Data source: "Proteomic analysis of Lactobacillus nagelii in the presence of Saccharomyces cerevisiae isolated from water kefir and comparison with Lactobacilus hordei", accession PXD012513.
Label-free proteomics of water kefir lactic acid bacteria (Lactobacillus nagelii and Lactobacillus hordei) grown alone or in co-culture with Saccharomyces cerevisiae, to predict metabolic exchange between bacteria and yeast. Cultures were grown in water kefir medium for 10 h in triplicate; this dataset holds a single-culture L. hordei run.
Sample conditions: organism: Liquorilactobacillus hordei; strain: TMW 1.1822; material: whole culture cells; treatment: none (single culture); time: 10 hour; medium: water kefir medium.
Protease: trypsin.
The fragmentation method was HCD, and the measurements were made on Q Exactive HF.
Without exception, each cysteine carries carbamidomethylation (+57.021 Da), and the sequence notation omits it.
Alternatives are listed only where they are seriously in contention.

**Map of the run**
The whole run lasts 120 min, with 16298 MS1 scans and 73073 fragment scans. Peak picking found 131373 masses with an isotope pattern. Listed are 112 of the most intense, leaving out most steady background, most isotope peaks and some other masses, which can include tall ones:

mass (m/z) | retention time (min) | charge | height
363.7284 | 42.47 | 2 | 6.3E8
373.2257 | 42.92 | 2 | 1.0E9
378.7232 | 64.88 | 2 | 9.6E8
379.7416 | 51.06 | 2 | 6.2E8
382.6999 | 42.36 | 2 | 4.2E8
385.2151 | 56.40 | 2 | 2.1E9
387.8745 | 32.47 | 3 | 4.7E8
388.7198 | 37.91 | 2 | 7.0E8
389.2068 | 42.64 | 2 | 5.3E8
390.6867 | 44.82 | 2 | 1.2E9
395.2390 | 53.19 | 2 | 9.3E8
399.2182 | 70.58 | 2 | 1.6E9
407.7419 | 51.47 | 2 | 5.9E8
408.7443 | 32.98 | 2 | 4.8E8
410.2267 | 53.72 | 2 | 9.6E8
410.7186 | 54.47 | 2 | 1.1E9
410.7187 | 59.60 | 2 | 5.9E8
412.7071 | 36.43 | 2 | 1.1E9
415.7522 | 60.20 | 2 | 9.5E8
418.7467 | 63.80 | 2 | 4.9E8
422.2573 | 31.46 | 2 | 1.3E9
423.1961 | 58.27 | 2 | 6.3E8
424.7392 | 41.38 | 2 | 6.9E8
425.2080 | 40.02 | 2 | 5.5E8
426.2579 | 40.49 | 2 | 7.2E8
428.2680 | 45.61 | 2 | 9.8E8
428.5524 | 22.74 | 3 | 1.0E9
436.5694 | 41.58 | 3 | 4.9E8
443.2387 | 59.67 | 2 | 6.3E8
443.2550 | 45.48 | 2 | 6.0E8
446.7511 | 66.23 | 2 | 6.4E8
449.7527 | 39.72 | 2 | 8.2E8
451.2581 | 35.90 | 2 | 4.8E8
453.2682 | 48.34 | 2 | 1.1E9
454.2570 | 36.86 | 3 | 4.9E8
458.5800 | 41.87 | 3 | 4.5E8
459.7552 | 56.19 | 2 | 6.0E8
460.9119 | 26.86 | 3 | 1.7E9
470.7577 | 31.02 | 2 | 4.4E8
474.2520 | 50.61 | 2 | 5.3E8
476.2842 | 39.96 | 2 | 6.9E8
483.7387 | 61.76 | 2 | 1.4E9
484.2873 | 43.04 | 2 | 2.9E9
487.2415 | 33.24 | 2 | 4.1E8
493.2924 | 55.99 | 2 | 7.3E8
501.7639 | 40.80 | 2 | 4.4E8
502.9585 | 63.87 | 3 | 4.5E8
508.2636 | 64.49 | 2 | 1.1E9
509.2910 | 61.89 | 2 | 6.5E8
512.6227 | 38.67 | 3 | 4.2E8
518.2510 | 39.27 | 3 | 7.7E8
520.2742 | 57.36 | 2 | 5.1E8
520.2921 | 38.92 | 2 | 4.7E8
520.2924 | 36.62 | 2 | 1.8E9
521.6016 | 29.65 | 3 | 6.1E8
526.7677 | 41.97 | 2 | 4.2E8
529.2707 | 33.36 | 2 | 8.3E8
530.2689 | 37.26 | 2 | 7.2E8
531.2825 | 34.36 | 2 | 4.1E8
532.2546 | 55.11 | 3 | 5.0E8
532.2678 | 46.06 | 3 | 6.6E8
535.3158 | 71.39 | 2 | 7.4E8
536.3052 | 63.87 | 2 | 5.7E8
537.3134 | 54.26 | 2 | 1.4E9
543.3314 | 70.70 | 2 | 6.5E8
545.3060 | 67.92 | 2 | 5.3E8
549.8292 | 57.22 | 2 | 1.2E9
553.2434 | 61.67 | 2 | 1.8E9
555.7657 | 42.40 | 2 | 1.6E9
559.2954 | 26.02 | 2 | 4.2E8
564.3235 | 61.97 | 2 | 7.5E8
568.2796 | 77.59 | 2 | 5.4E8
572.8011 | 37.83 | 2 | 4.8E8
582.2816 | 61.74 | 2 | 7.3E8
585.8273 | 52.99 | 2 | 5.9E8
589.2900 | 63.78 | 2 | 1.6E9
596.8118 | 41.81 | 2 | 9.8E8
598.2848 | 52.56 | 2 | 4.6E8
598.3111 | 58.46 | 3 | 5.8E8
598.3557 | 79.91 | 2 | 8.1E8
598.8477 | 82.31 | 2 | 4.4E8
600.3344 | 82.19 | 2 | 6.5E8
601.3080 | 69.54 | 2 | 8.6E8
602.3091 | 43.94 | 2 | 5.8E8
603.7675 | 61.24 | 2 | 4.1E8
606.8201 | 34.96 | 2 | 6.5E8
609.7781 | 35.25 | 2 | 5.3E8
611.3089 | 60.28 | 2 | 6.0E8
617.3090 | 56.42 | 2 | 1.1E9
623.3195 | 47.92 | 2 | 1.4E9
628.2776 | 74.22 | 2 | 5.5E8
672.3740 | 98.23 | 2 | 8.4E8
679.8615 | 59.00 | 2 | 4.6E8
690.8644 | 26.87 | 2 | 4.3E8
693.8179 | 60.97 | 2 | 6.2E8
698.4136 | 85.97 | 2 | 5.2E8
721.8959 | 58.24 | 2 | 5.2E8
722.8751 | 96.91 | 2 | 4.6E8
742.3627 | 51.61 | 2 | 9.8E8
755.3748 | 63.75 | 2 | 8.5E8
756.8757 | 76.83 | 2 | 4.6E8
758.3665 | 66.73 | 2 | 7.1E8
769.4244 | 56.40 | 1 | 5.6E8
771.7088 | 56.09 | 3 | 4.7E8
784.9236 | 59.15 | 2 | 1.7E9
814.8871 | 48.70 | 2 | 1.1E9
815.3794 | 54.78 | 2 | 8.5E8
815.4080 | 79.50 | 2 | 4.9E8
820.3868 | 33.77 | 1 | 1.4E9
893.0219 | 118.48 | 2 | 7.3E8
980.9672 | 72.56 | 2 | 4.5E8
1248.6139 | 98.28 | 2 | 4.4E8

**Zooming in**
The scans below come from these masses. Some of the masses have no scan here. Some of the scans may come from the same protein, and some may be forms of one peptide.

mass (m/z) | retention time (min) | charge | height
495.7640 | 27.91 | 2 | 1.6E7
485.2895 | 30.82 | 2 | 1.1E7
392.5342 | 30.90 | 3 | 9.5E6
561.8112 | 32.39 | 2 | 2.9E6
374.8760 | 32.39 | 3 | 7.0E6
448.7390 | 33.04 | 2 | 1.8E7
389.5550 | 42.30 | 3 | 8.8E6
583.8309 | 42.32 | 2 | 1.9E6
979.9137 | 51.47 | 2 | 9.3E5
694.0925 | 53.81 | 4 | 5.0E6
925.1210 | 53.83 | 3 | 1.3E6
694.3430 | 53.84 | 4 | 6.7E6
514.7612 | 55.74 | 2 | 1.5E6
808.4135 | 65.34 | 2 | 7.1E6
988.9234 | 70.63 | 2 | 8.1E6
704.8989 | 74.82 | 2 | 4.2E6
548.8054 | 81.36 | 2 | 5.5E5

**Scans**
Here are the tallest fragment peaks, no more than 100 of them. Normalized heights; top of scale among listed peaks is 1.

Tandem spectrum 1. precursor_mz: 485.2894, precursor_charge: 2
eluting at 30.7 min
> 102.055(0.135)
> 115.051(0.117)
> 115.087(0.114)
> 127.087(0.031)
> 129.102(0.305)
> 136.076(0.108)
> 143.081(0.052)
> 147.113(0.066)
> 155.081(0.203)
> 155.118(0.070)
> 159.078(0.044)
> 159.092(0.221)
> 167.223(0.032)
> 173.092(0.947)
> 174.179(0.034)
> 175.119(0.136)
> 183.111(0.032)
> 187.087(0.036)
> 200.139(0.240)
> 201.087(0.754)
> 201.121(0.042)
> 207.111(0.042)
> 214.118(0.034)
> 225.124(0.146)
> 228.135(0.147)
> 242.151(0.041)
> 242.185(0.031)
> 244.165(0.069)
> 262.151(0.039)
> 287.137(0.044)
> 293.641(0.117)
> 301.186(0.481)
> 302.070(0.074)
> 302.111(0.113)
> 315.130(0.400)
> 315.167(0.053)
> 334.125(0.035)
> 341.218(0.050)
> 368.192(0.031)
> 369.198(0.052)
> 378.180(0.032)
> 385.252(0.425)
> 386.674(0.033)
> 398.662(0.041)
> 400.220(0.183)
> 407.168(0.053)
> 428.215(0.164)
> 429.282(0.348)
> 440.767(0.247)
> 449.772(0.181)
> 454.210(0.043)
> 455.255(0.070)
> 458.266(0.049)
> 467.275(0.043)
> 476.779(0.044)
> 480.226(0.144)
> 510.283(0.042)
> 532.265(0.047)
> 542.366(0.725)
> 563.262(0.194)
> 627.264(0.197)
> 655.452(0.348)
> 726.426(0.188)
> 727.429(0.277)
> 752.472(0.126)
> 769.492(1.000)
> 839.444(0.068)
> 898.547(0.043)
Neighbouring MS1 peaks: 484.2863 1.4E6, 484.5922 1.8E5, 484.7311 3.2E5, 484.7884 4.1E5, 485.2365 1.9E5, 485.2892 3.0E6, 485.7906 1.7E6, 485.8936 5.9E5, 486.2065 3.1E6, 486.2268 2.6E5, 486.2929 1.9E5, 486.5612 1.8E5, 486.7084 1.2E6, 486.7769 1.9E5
Candidate: AENIIKGPK
Reliability: high, 99%
Lower-ranked matches: none
From: Membrane protein (BSQ49_10715, A0A3Q8CAE2, Liquorilactobacillus hordei)
Explained peaks:
m/z 769.492: y7
m/z 173.092: a2
m/z 201.087: b2
m/z 542.366: y5
m/z 301.186: y3
m/z 385.252: y7^2
m/z 315.130: b3
m/z 655.452: y6
m/z 429.282: y4
m/z 129.102: y1-18
m/z 440.767: y8-18^2
m/z 200.139: internal NI-28
m/z 155.081: internal GP
m/z 400.220: a4
m/z 449.772: y8^2
m/z 428.215: b4
m/z 228.135: internal NI
m/z 102.055: imm. E
m/z 752.472: y7-17
m/z 244.165: y2
m/z 147.113: y1
m/z 341.218: internal NII
m/z 476.779: prec-17^2
m/z 287.137: a3
m/z 242.185: internal IK
m/z 127.087: internal GP-28

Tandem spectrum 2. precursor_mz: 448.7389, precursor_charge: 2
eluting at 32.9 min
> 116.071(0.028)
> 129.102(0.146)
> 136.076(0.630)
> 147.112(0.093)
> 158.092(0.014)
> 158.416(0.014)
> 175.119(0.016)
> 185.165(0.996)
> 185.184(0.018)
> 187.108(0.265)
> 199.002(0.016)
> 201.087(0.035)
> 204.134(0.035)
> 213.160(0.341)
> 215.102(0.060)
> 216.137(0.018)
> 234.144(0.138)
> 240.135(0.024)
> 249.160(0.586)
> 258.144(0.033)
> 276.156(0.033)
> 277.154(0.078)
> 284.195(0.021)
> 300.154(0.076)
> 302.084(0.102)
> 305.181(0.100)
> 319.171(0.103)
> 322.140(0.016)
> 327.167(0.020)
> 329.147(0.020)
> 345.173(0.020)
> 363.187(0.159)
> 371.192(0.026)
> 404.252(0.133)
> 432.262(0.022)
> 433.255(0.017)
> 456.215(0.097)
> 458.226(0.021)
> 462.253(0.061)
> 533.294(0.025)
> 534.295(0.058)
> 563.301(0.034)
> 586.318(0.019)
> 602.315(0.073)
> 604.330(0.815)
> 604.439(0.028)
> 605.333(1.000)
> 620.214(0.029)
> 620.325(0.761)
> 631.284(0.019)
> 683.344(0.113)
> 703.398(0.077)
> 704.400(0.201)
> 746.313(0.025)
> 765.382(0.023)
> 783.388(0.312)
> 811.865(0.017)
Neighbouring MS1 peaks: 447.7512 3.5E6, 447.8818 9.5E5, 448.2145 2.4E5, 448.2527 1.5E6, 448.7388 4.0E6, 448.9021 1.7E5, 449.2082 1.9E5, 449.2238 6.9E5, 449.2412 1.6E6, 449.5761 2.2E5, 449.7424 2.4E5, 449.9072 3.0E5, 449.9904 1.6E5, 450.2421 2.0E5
Candidate: LYGTVSEK
Reliability: high, 99%
Lower-ranked matches: none
From: Membrane protein (BSQ49_10715, A0A3Q8CAE2, Liquorilactobacillus hordei)
Explained peaks:
m/z 620.325: y6
m/z 136.076: imm. Y
m/z 249.160: a2
m/z 783.388: y7
m/z 363.187: y3
m/z 129.102: y1-18
m/z 147.112: y1
m/z 277.154: b2
m/z 602.315: y6-18
m/z 462.253: y4
m/z 534.295: b5
m/z 563.301: y5
m/z 258.144: y2-18
m/z 276.156: y2
m/z 765.382: y7-18
m/z 345.173: y3-18
m/z 322.140: internal YGT

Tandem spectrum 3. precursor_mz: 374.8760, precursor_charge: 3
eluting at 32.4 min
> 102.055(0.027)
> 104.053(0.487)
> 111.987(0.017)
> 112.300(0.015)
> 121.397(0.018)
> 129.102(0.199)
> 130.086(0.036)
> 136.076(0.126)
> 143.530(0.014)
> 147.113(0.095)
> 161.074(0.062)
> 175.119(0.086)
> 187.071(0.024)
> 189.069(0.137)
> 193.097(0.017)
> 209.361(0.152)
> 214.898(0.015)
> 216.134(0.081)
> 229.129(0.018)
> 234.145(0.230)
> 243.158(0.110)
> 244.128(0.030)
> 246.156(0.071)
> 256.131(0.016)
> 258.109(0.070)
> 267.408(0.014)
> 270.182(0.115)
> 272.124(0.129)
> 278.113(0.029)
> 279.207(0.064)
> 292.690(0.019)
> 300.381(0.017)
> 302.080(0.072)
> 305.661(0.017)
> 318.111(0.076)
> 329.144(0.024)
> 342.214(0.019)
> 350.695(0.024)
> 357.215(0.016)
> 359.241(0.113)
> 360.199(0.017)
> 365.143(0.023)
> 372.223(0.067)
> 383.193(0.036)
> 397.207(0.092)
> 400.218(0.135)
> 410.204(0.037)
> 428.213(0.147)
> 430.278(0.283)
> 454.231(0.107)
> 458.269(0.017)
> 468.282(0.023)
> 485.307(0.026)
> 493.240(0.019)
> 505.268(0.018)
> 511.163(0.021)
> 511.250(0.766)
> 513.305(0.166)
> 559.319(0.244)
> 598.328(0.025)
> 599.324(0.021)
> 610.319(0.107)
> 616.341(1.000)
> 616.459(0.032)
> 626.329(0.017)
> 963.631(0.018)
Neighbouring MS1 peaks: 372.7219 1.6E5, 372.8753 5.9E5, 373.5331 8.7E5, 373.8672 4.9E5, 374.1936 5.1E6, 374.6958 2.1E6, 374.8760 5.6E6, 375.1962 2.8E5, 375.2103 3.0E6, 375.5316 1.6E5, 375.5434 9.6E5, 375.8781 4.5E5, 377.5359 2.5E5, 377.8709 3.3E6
Candidate: IKDGVVGGYSK
Reliability: high, 99%
Lower-ranked matches: none
From: Uncharacterized protein (BSQ49_09855, A0A3S6QQW6, Liquorilactobacillus hordei)
Explained peaks:
m/z 511.250: y5
m/z 234.145: y2
m/z 129.102: y1-18
m/z 513.305: b5
m/z 400.218: internal KDGV
m/z 272.124: internal DGV
m/z 136.076: imm. Y
m/z 454.231: y4
m/z 610.319: y6
m/z 147.113: y1
m/z 397.207: y3
m/z 216.134: y2-18
m/z 130.086: y1-17
m/z 278.113: internal GGY
m/z 485.307: a5
m/z 365.143: internal GGYS
m/z 493.240: y5-18
m/z 505.268: y10^2
m/z 305.661: y6^2
m/z 357.215: b3
m/z 256.131: y5^2

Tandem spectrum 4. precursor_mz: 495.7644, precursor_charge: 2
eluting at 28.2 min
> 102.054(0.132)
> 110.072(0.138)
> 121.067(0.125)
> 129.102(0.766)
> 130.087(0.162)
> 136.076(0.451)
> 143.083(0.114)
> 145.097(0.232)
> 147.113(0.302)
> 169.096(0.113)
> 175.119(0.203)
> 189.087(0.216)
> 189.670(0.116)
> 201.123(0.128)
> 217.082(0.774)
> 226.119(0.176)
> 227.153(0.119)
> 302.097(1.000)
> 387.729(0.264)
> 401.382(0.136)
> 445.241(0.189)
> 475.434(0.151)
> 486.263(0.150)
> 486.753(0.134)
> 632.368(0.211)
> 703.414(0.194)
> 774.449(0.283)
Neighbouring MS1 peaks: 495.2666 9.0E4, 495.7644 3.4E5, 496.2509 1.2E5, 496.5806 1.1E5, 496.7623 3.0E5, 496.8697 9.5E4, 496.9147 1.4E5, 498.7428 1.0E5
Candidate: TDAADLTKR
Reliability: high, 99%
Lower-ranked matches: none
From: Membrane protein (BSQ49_10715, A0A3Q8CAE2, Liquorilactobacillus hordei)
Explained peaks:
m/z 217.082: b2
m/z 774.449: y7
m/z 387.729: y7^2
m/z 189.087: a2
m/z 632.368: y5
m/z 175.119: y1
m/z 703.414: y6
m/z 445.241: y8^2

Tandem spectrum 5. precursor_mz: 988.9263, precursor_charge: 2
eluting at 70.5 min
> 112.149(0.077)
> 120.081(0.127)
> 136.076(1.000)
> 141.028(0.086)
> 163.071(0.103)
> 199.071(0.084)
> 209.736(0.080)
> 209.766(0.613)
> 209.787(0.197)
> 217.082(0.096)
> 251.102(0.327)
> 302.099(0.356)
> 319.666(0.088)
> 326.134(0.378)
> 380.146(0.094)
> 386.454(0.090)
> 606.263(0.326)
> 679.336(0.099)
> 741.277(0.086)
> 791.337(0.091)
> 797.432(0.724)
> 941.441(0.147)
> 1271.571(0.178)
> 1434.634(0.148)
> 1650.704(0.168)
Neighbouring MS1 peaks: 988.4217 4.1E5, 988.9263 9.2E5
Candidate: unassigned

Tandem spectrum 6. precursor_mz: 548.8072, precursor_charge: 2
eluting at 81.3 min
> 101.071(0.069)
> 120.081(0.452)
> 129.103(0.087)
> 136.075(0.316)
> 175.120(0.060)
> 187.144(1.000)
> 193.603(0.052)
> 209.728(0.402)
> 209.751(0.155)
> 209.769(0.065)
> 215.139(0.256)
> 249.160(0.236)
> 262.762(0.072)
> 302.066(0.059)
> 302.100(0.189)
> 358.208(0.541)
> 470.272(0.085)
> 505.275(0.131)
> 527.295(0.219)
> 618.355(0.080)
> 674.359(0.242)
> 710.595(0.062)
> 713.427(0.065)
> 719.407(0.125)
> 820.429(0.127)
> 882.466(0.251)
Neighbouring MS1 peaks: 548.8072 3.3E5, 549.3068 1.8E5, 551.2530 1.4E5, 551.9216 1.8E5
Candidate: TLYTLFPNK
Reliability: high, 99%
Lower-ranked matches: none
From: TetR family transcriptional regulator (BSQ49_00545, A0A3S6QLQ9, Liquorilactobacillus hordei)
Explained peaks:
m/z 187.144: a2
m/z 358.208: y3
m/z 120.081: imm. F
m/z 136.075: imm. Y
m/z 215.139: b2
m/z 882.466: y7
m/z 505.275: y4
m/z 719.407: y6
m/z 129.103: y1-18
m/z 618.355: y5

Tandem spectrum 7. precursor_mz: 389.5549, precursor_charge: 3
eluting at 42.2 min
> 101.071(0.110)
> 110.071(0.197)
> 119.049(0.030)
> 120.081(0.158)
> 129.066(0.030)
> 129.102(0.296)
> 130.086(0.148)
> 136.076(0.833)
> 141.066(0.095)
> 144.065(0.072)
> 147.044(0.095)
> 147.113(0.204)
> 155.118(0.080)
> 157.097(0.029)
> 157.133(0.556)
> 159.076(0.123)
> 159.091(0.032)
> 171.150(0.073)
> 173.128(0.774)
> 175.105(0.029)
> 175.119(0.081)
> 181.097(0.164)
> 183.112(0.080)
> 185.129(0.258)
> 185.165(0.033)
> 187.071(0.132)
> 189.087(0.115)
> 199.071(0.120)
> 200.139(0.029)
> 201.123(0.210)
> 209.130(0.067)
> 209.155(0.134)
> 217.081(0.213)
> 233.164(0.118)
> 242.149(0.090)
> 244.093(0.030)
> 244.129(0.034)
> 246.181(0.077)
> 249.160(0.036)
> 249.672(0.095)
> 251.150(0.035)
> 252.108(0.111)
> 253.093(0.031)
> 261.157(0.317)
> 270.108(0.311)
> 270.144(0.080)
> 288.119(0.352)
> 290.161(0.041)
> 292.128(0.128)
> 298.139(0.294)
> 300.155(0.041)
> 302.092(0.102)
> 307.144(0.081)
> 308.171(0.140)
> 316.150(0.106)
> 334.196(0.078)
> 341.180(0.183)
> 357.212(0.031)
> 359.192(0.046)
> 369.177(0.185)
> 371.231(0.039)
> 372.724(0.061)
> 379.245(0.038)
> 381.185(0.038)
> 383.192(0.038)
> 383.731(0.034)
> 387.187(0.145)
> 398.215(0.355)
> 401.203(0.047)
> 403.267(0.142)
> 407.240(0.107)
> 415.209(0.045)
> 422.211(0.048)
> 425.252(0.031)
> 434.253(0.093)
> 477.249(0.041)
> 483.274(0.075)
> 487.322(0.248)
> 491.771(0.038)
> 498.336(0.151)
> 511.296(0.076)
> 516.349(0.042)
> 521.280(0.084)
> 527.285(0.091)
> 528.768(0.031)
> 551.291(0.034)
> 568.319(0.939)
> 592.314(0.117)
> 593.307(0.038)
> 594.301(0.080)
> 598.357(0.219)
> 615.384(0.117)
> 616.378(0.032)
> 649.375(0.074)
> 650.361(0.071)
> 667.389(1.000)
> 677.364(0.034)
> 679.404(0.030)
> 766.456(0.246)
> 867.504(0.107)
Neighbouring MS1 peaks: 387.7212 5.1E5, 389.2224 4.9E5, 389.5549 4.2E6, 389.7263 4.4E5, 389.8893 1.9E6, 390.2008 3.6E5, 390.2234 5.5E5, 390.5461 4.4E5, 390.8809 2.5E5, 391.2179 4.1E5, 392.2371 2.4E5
Candidate: IADTVVGLHNK
Reliability: high, 99%
Lower-ranked matches: none
From: Uncharacterized protein (BSQ49_09855, A0A3S6QQW6, Liquorilactobacillus hordei)
Explained peaks:
m/z 667.389: y6
m/z 568.319: y5
m/z 157.133: a2
m/z 398.215: y3
m/z 288.119: internal ADT
m/z 261.157: y2
m/z 270.108: internal ADT-18
m/z 129.102: y1-18
m/z 298.139: internal DTV-18
m/z 185.129: b2
m/z 766.456: y7
m/z 147.113: y1
m/z 110.071: imm. H
m/z 130.086: y1-17
m/z 387.187: internal ADTV
m/z 308.171: internal GLH
m/z 407.240: internal VGLH
m/z 867.504: y8
m/z 316.150: internal DTV
m/z 434.253: y8^2
m/z 527.285: y10^2
m/z 334.196: y6^2
m/z 511.296: y4
m/z 650.361: y6-17
m/z 401.203: b4
m/z 300.155: b3
m/z 383.192: b4-18
m/z 491.771: y9^2
m/z 381.185: y3-17
m/z 244.129: y2-17
m/z 383.731: y7^2
m/z 551.291: y5-17
m/z 425.252: y8-18^2
m/z 357.212: internal TVVG

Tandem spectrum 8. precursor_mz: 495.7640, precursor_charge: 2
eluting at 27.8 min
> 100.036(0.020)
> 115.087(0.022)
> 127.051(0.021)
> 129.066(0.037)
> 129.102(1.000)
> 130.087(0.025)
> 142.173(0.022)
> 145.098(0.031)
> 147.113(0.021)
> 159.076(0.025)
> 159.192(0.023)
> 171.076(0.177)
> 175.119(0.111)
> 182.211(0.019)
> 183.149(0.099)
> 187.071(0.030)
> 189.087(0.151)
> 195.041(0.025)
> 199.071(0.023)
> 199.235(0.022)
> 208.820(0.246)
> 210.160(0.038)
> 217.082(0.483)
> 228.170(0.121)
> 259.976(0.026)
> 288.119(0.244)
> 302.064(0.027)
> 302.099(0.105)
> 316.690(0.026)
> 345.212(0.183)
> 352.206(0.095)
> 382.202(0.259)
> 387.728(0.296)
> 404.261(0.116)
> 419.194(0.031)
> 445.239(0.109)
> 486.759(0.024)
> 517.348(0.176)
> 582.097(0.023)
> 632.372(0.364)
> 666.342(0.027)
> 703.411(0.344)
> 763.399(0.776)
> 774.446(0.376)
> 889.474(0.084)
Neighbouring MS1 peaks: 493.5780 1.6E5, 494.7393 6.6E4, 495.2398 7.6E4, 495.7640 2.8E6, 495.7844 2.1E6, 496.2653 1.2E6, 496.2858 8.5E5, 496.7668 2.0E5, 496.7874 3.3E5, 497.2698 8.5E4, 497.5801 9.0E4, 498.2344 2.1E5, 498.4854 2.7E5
The same precursor as scan 4 and at about the same time. Recurring here: that scan's b2, y1, y5, y6, y7, y7^2 and y8^2.
Candidate: TDAADLTKR
Reliability: high, 99%
Lower-ranked matches: none
From: Membrane protein (BSQ49_10715, A0A3Q8CAE2, Liquorilactobacillus hordei)
Explained peaks:
m/z 217.082: b2
m/z 774.446: y7
m/z 632.372: y5
m/z 703.411: y6
m/z 387.728: y7^2
m/z 288.119: b3
m/z 517.348: y4
m/z 189.087: a2
m/z 404.261: y3
m/z 175.119: y1
m/z 445.239: y8^2
m/z 352.206: y6^2
m/z 889.474: y8
m/z 187.071: internal DA
m/z 316.690: y5^2
m/z 159.076: internal DA-28
m/z 486.759: prec-18^2
m/z 199.071: b2-18

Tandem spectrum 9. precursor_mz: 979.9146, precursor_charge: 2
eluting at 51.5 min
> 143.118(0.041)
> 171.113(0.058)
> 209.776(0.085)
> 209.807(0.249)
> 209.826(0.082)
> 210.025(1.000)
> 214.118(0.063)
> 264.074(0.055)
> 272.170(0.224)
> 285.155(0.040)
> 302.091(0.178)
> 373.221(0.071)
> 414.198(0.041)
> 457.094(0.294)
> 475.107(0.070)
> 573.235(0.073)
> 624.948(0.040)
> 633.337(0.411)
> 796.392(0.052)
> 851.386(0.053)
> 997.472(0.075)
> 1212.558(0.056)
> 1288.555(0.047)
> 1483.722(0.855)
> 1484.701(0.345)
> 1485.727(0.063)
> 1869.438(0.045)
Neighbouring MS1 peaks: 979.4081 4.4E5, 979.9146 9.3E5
Candidate: unidentified

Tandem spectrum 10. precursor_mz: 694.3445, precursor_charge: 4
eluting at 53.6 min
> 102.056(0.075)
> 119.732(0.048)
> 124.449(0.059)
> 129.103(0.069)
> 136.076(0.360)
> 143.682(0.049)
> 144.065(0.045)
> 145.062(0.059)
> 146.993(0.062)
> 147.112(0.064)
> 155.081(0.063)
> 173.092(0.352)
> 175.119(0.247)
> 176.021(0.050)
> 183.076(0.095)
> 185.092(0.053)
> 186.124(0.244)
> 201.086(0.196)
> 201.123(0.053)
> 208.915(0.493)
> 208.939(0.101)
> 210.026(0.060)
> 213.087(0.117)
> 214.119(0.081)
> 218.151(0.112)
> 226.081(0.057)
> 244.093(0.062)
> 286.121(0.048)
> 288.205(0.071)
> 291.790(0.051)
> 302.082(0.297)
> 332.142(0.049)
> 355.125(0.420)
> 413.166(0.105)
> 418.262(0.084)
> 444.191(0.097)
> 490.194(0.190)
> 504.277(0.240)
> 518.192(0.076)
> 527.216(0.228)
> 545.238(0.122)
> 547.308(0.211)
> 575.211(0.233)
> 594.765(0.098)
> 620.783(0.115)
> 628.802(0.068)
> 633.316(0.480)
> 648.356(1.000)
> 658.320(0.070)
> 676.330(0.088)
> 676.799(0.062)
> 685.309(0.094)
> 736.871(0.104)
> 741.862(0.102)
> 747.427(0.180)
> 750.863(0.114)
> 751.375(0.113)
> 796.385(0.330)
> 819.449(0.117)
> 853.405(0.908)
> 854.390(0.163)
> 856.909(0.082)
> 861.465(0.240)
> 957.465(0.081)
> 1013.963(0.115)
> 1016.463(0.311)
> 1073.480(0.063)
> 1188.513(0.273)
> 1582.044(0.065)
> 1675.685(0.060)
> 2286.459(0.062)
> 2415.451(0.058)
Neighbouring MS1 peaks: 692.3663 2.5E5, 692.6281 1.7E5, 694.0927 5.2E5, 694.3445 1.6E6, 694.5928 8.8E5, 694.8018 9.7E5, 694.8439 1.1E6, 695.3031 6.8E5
Candidate: AENNKETENKQTIPDAENVTETVAK picked at isotope +1
Reliability: fairly high, 90%
Lower-ranked matches: none
From: Membrane protein (BSQ49_10715, A0A3Q8CAE2, Liquorilactobacillus hordei)
Explained peaks:
m/z 648.356: y6
m/z 173.092: a2
m/z 861.465: y8
m/z 547.308: y5
m/z 201.086: b2
m/z 747.427: y7
m/z 1013.963: b18^2
m/z 750.863: b13^2
m/z 218.151: y2
m/z 413.166: internal PDAE
m/z 741.862: b13-18^2
m/z 183.076: b2-18
m/z 685.309: b12-18^2
m/z 676.330: y24^4
m/z 418.262: y4
m/z 856.909: b15^2
m/z 102.056: imm. E
m/z 129.103: y1-18
m/z 628.802: y12-17^2
m/z 147.112: y1
m/z 201.123: y2-17
m/z 332.142: internal TET

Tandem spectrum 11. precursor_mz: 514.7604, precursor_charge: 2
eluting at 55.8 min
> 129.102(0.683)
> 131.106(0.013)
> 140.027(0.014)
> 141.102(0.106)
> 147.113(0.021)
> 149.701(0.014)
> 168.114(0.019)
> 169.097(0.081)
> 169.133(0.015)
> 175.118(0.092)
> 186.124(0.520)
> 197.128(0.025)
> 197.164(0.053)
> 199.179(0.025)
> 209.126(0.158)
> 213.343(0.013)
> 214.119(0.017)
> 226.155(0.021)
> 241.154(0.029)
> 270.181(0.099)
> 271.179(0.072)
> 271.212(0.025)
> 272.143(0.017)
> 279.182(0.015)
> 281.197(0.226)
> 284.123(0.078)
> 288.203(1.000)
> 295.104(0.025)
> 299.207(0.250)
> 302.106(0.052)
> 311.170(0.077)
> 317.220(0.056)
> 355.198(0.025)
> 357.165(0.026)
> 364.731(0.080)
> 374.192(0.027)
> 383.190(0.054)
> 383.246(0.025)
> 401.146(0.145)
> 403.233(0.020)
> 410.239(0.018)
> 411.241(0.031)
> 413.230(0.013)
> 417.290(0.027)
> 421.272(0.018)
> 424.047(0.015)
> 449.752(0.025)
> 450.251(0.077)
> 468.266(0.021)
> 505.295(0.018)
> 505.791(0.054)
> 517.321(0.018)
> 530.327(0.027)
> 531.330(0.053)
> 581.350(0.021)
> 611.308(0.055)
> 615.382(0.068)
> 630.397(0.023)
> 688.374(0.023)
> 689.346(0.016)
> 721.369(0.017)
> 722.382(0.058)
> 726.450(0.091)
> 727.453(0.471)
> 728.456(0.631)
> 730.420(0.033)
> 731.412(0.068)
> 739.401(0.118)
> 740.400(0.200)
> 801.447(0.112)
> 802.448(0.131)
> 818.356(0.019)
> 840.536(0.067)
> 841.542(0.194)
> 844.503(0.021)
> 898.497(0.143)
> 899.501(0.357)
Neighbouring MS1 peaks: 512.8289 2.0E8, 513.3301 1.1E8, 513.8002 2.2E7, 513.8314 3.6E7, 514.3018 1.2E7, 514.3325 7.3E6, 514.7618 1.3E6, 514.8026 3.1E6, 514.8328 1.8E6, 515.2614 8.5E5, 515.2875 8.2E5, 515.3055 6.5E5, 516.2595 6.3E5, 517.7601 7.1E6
Candidate: unidentified
Some peaks fit a peptide that may have been co-isolated: KPADVLDIR, 2+, precursor 513.80. Ions: y1 175.118, b2 226.155, y2 288.203, y3 403.233, y5 615.382, b7 739.401, y7 801.447, y8 898.497

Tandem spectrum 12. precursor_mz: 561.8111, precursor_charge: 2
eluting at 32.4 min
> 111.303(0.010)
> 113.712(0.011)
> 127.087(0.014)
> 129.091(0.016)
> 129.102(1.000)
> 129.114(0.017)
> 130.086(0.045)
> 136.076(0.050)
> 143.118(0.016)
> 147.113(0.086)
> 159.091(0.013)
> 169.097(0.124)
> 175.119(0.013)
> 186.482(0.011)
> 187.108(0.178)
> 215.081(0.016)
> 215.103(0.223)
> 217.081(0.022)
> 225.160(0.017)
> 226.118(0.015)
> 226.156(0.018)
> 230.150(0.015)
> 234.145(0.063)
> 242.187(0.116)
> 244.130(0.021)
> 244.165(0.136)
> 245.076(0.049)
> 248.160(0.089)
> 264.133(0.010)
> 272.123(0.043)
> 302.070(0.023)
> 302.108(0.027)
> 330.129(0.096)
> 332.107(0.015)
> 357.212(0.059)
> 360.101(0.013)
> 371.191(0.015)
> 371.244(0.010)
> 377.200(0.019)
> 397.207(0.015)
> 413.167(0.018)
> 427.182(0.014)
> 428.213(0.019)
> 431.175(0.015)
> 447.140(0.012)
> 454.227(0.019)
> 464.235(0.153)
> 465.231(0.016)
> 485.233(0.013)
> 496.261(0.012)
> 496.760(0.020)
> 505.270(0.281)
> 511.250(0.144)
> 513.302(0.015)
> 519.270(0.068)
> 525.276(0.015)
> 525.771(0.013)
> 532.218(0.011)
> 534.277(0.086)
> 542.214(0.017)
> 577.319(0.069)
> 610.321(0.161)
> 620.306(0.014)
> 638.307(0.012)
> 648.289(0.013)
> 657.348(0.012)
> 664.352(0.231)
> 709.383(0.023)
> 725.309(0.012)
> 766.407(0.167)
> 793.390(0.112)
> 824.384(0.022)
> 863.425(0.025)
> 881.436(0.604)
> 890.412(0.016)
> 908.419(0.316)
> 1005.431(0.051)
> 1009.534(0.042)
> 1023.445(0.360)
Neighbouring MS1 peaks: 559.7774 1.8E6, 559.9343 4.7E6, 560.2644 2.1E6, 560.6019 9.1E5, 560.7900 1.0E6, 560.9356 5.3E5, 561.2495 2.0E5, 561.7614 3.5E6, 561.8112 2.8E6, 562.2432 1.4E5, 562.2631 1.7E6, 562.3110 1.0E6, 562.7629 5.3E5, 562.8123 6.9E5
The same neutral mass as scan 3, in a different charge state and at about the same time. Shared peaks include that scan's b5, y1, y2, y3, y4, y5, y6 and y10^2.
Candidate: IKDGVVGGYSK
Reliability: high, 99%
Lower-ranked matches: none
From: Uncharacterized protein (BSQ49_09855, A0A3S6QQW6, Liquorilactobacillus hordei)
Explained peaks:
m/z 129.102: y1-18
m/z 881.436: y9
m/z 505.270: y10^2
m/z 766.407: y8
m/z 610.321: y6
m/z 511.250: y5
m/z 242.187: b2
m/z 147.113: y1
m/z 234.145: y2
m/z 357.212: b3
m/z 136.076: imm. Y
m/z 130.086: y1-17
m/z 272.123: internal DGV
m/z 1009.534: y10
m/z 863.425: y9-18
m/z 709.383: y7
m/z 496.760: y10-17^2
m/z 454.227: y4
m/z 225.160: b2-17
m/z 513.302: b5
m/z 371.191: internal DGVV
m/z 397.207: y3
m/z 496.261: y10-18^2
Looks chimeric with: VDDESLSETK, 2+, precursor 561.76. Ions: b2 215.103, y2 248.160, b3 330.129, y3 377.200, y4 464.235, y5 577.319, y6 664.352, y7 793.390, y8 908.419, y9 1023.445

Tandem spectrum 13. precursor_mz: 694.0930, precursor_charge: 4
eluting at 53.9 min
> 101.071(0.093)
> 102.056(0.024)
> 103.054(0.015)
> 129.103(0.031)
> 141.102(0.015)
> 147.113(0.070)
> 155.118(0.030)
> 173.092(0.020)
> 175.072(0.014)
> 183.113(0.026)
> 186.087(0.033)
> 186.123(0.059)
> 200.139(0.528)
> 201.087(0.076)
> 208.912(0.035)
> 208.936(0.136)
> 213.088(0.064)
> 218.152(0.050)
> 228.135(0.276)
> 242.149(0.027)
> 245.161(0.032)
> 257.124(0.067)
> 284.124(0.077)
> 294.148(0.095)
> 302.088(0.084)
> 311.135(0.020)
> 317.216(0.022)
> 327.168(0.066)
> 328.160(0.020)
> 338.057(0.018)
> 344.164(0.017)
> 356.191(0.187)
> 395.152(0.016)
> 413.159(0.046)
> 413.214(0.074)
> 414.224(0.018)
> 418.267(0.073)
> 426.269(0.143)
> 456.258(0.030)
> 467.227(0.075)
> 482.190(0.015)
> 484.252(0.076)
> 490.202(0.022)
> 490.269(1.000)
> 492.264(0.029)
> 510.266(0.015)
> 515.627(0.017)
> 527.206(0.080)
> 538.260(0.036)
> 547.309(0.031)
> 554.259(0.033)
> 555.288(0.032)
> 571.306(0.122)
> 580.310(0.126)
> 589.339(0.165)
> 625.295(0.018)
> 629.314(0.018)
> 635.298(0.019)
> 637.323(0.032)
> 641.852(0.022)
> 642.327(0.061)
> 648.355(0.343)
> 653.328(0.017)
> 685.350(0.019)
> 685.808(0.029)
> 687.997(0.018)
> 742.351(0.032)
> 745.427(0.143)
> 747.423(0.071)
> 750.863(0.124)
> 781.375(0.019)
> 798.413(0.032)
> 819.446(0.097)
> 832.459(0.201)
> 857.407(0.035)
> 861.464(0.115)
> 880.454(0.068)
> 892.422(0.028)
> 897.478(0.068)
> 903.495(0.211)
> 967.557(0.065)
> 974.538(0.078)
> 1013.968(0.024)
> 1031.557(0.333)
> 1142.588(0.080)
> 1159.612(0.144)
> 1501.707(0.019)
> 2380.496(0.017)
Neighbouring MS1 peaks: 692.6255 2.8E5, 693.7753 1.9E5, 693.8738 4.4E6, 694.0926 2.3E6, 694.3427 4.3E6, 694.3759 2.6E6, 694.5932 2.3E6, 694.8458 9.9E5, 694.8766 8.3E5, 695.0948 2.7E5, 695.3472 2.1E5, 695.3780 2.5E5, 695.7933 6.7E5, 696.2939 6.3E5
Candidate: AENNKETENKQTIPDAENVTETVAK
Reliability: fairly high, 90%
Lower-ranked matches: none
From: Membrane protein (BSQ49_10715, A0A3Q8CAE2, Liquorilactobacillus hordei)
Explained peaks:
m/z 200.139: y2-18
m/z 648.355: y6
m/z 750.863: b13^2
m/z 861.464: y8
m/z 101.071: imm. Q
m/z 201.087: b2
m/z 418.267: y4
m/z 747.423: y7
m/z 147.113: y1
m/z 218.152: y2
m/z 742.351: b13-17^2
m/z 637.323: y12^2
m/z 547.309: y5
m/z 129.103: y1-18
m/z 685.808: b12-17^2
m/z 892.422: b16^2
m/z 102.056: imm. E
m/z 1013.968: b18^2
m/z 317.216: y3
m/z 173.092: a2
m/z 635.298: b11-17^2
m/z 685.350: y13-17^2
Looks chimeric with: NIQGAASGVVPVM(+15.99)K, 2+, precursor 693.87. Ions: b2 228.135, y2 294.148, b3 356.191, b4 413.214, b5 484.252, y4 490.269, b6 555.288, y5 589.339, y7 745.427, b9 798.413, y8 832.459, b10 897.478, y9 903.495, y10 974.538, y11 1031.557, y12 1159.612

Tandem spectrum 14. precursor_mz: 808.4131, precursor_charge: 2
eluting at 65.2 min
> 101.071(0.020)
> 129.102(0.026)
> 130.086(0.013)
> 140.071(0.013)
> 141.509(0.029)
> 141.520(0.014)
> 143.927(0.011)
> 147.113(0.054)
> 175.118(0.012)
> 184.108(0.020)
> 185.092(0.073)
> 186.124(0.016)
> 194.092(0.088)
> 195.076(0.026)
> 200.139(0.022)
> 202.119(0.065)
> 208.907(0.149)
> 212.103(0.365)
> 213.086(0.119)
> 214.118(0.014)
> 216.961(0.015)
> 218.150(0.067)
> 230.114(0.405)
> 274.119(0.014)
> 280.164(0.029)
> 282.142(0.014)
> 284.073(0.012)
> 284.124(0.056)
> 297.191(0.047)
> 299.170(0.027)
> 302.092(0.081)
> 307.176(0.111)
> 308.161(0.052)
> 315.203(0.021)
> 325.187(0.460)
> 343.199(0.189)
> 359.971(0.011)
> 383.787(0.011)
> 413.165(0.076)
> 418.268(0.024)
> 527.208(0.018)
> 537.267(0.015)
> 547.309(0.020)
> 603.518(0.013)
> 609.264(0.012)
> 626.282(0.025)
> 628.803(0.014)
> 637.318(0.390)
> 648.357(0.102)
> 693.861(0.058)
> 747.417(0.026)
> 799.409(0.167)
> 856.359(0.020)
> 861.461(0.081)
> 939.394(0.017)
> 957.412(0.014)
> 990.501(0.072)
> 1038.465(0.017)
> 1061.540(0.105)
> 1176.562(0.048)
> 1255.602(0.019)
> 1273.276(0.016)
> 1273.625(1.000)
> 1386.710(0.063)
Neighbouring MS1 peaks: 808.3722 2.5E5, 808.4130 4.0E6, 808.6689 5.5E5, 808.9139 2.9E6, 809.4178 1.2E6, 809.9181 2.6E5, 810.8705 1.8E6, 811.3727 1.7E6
Relative to scan 13, this peptide measures about 1157.53 Da lighter. Shared peaks include that scan's y1, y2, y4, y5, y6, y7, y8 and y12^2.
Candidate: QTIPDAENVTETVAK
Reliability: high, 99%
Lower-ranked matches: none
From: Membrane protein (BSQ49_10715, A0A3Q8CAE2, Liquorilactobacillus hordei)
Explained peaks:
m/z 1273.625: y12
m/z 325.187: b3-18
m/z 230.114: b2
m/z 637.318: y12^2
m/z 212.103: b2-18
m/z 343.199: b3
m/z 799.409: prec-18^2
m/z 213.086: b2-17
m/z 1061.540: y10
m/z 648.357: y6
m/z 861.461: y8
m/z 413.165: internal PDAE
m/z 990.501: y9
m/z 218.150: y2
m/z 202.119: a2
m/z 1386.710: y13
m/z 693.861: y13^2
m/z 284.124: internal PDA
m/z 147.113: y1
m/z 1176.562: y11
m/z 129.102: y1-18
m/z 747.417: y7
m/z 626.282: internal PDAENV
m/z 418.268: y4
m/z 200.139: y2-18
m/z 315.203: a3
m/z 101.071: a1
m/z 547.309: y5
m/z 1255.602: y12-18
m/z 527.208: internal PDAEN
m/z 186.124: internal NV-28
m/z 537.267: b5-18
m/z 214.118: internal NV
m/z 628.803: y12-17^2
m/z 130.086: y1-17

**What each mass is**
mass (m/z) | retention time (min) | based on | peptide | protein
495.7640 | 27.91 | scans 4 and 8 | TDAADLTKR | Membrane protein (A0A3Q8CAE2)
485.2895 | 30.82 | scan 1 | AENIIKGPK | Membrane protein (A0A3Q8CAE2)
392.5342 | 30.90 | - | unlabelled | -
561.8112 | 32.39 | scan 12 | IKDGVVGGYSK | Uncharacterized protein (A0A3S6QQW6)
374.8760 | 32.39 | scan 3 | IKDGVVGGYSK | Uncharacterized protein (A0A3S6QQW6)
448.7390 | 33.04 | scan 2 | LYGTVSEK | Membrane protein (A0A3Q8CAE2)
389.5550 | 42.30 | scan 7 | IADTVVGLHNK | Uncharacterized protein (A0A3S6QQW6)
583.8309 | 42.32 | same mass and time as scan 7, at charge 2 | IADTVVGLHNK | Uncharacterized protein (A0A3S6QQW6)
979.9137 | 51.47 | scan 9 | unlabelled | -
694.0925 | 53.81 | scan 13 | AENNKETENKQTIPDAENVTETVAK | Membrane protein (A0A3Q8CAE2)
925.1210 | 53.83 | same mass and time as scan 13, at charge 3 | AENNKETENKQTIPDAENVTETVAK | Membrane protein (A0A3Q8CAE2)
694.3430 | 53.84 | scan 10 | AENNKETENKQTIPDAENVTETVAK picked at isotope +1 | Membrane protein (A0A3Q8CAE2)
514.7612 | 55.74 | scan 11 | unlabelled | -
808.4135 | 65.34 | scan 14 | QTIPDAENVTETVAK | Membrane protein (A0A3Q8CAE2)
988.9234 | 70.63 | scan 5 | unlabelled | -
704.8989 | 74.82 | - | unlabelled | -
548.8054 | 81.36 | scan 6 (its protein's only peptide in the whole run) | TLYTLFPNK | TetR family transcriptional regulator (A0A3S6QLQ9) (rests on one peptide)

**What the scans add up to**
- Scans 1, 2, 4, 8, 10, 13 and 14: 5 peptides of Membrane protein (BSQ49_10715, A0A3Q8CAE2, Liquorilactobacillus hordei). These scans cover residues 2-35 and 81-97 of its 236 residues.
- Scans 3, 7 and 12: 2 peptides of Uncharacterized protein (BSQ49_09855, A0A3S6QQW6, Liquorilactobacillus hordei). These scans cover residues 13-34 of its 87 residues.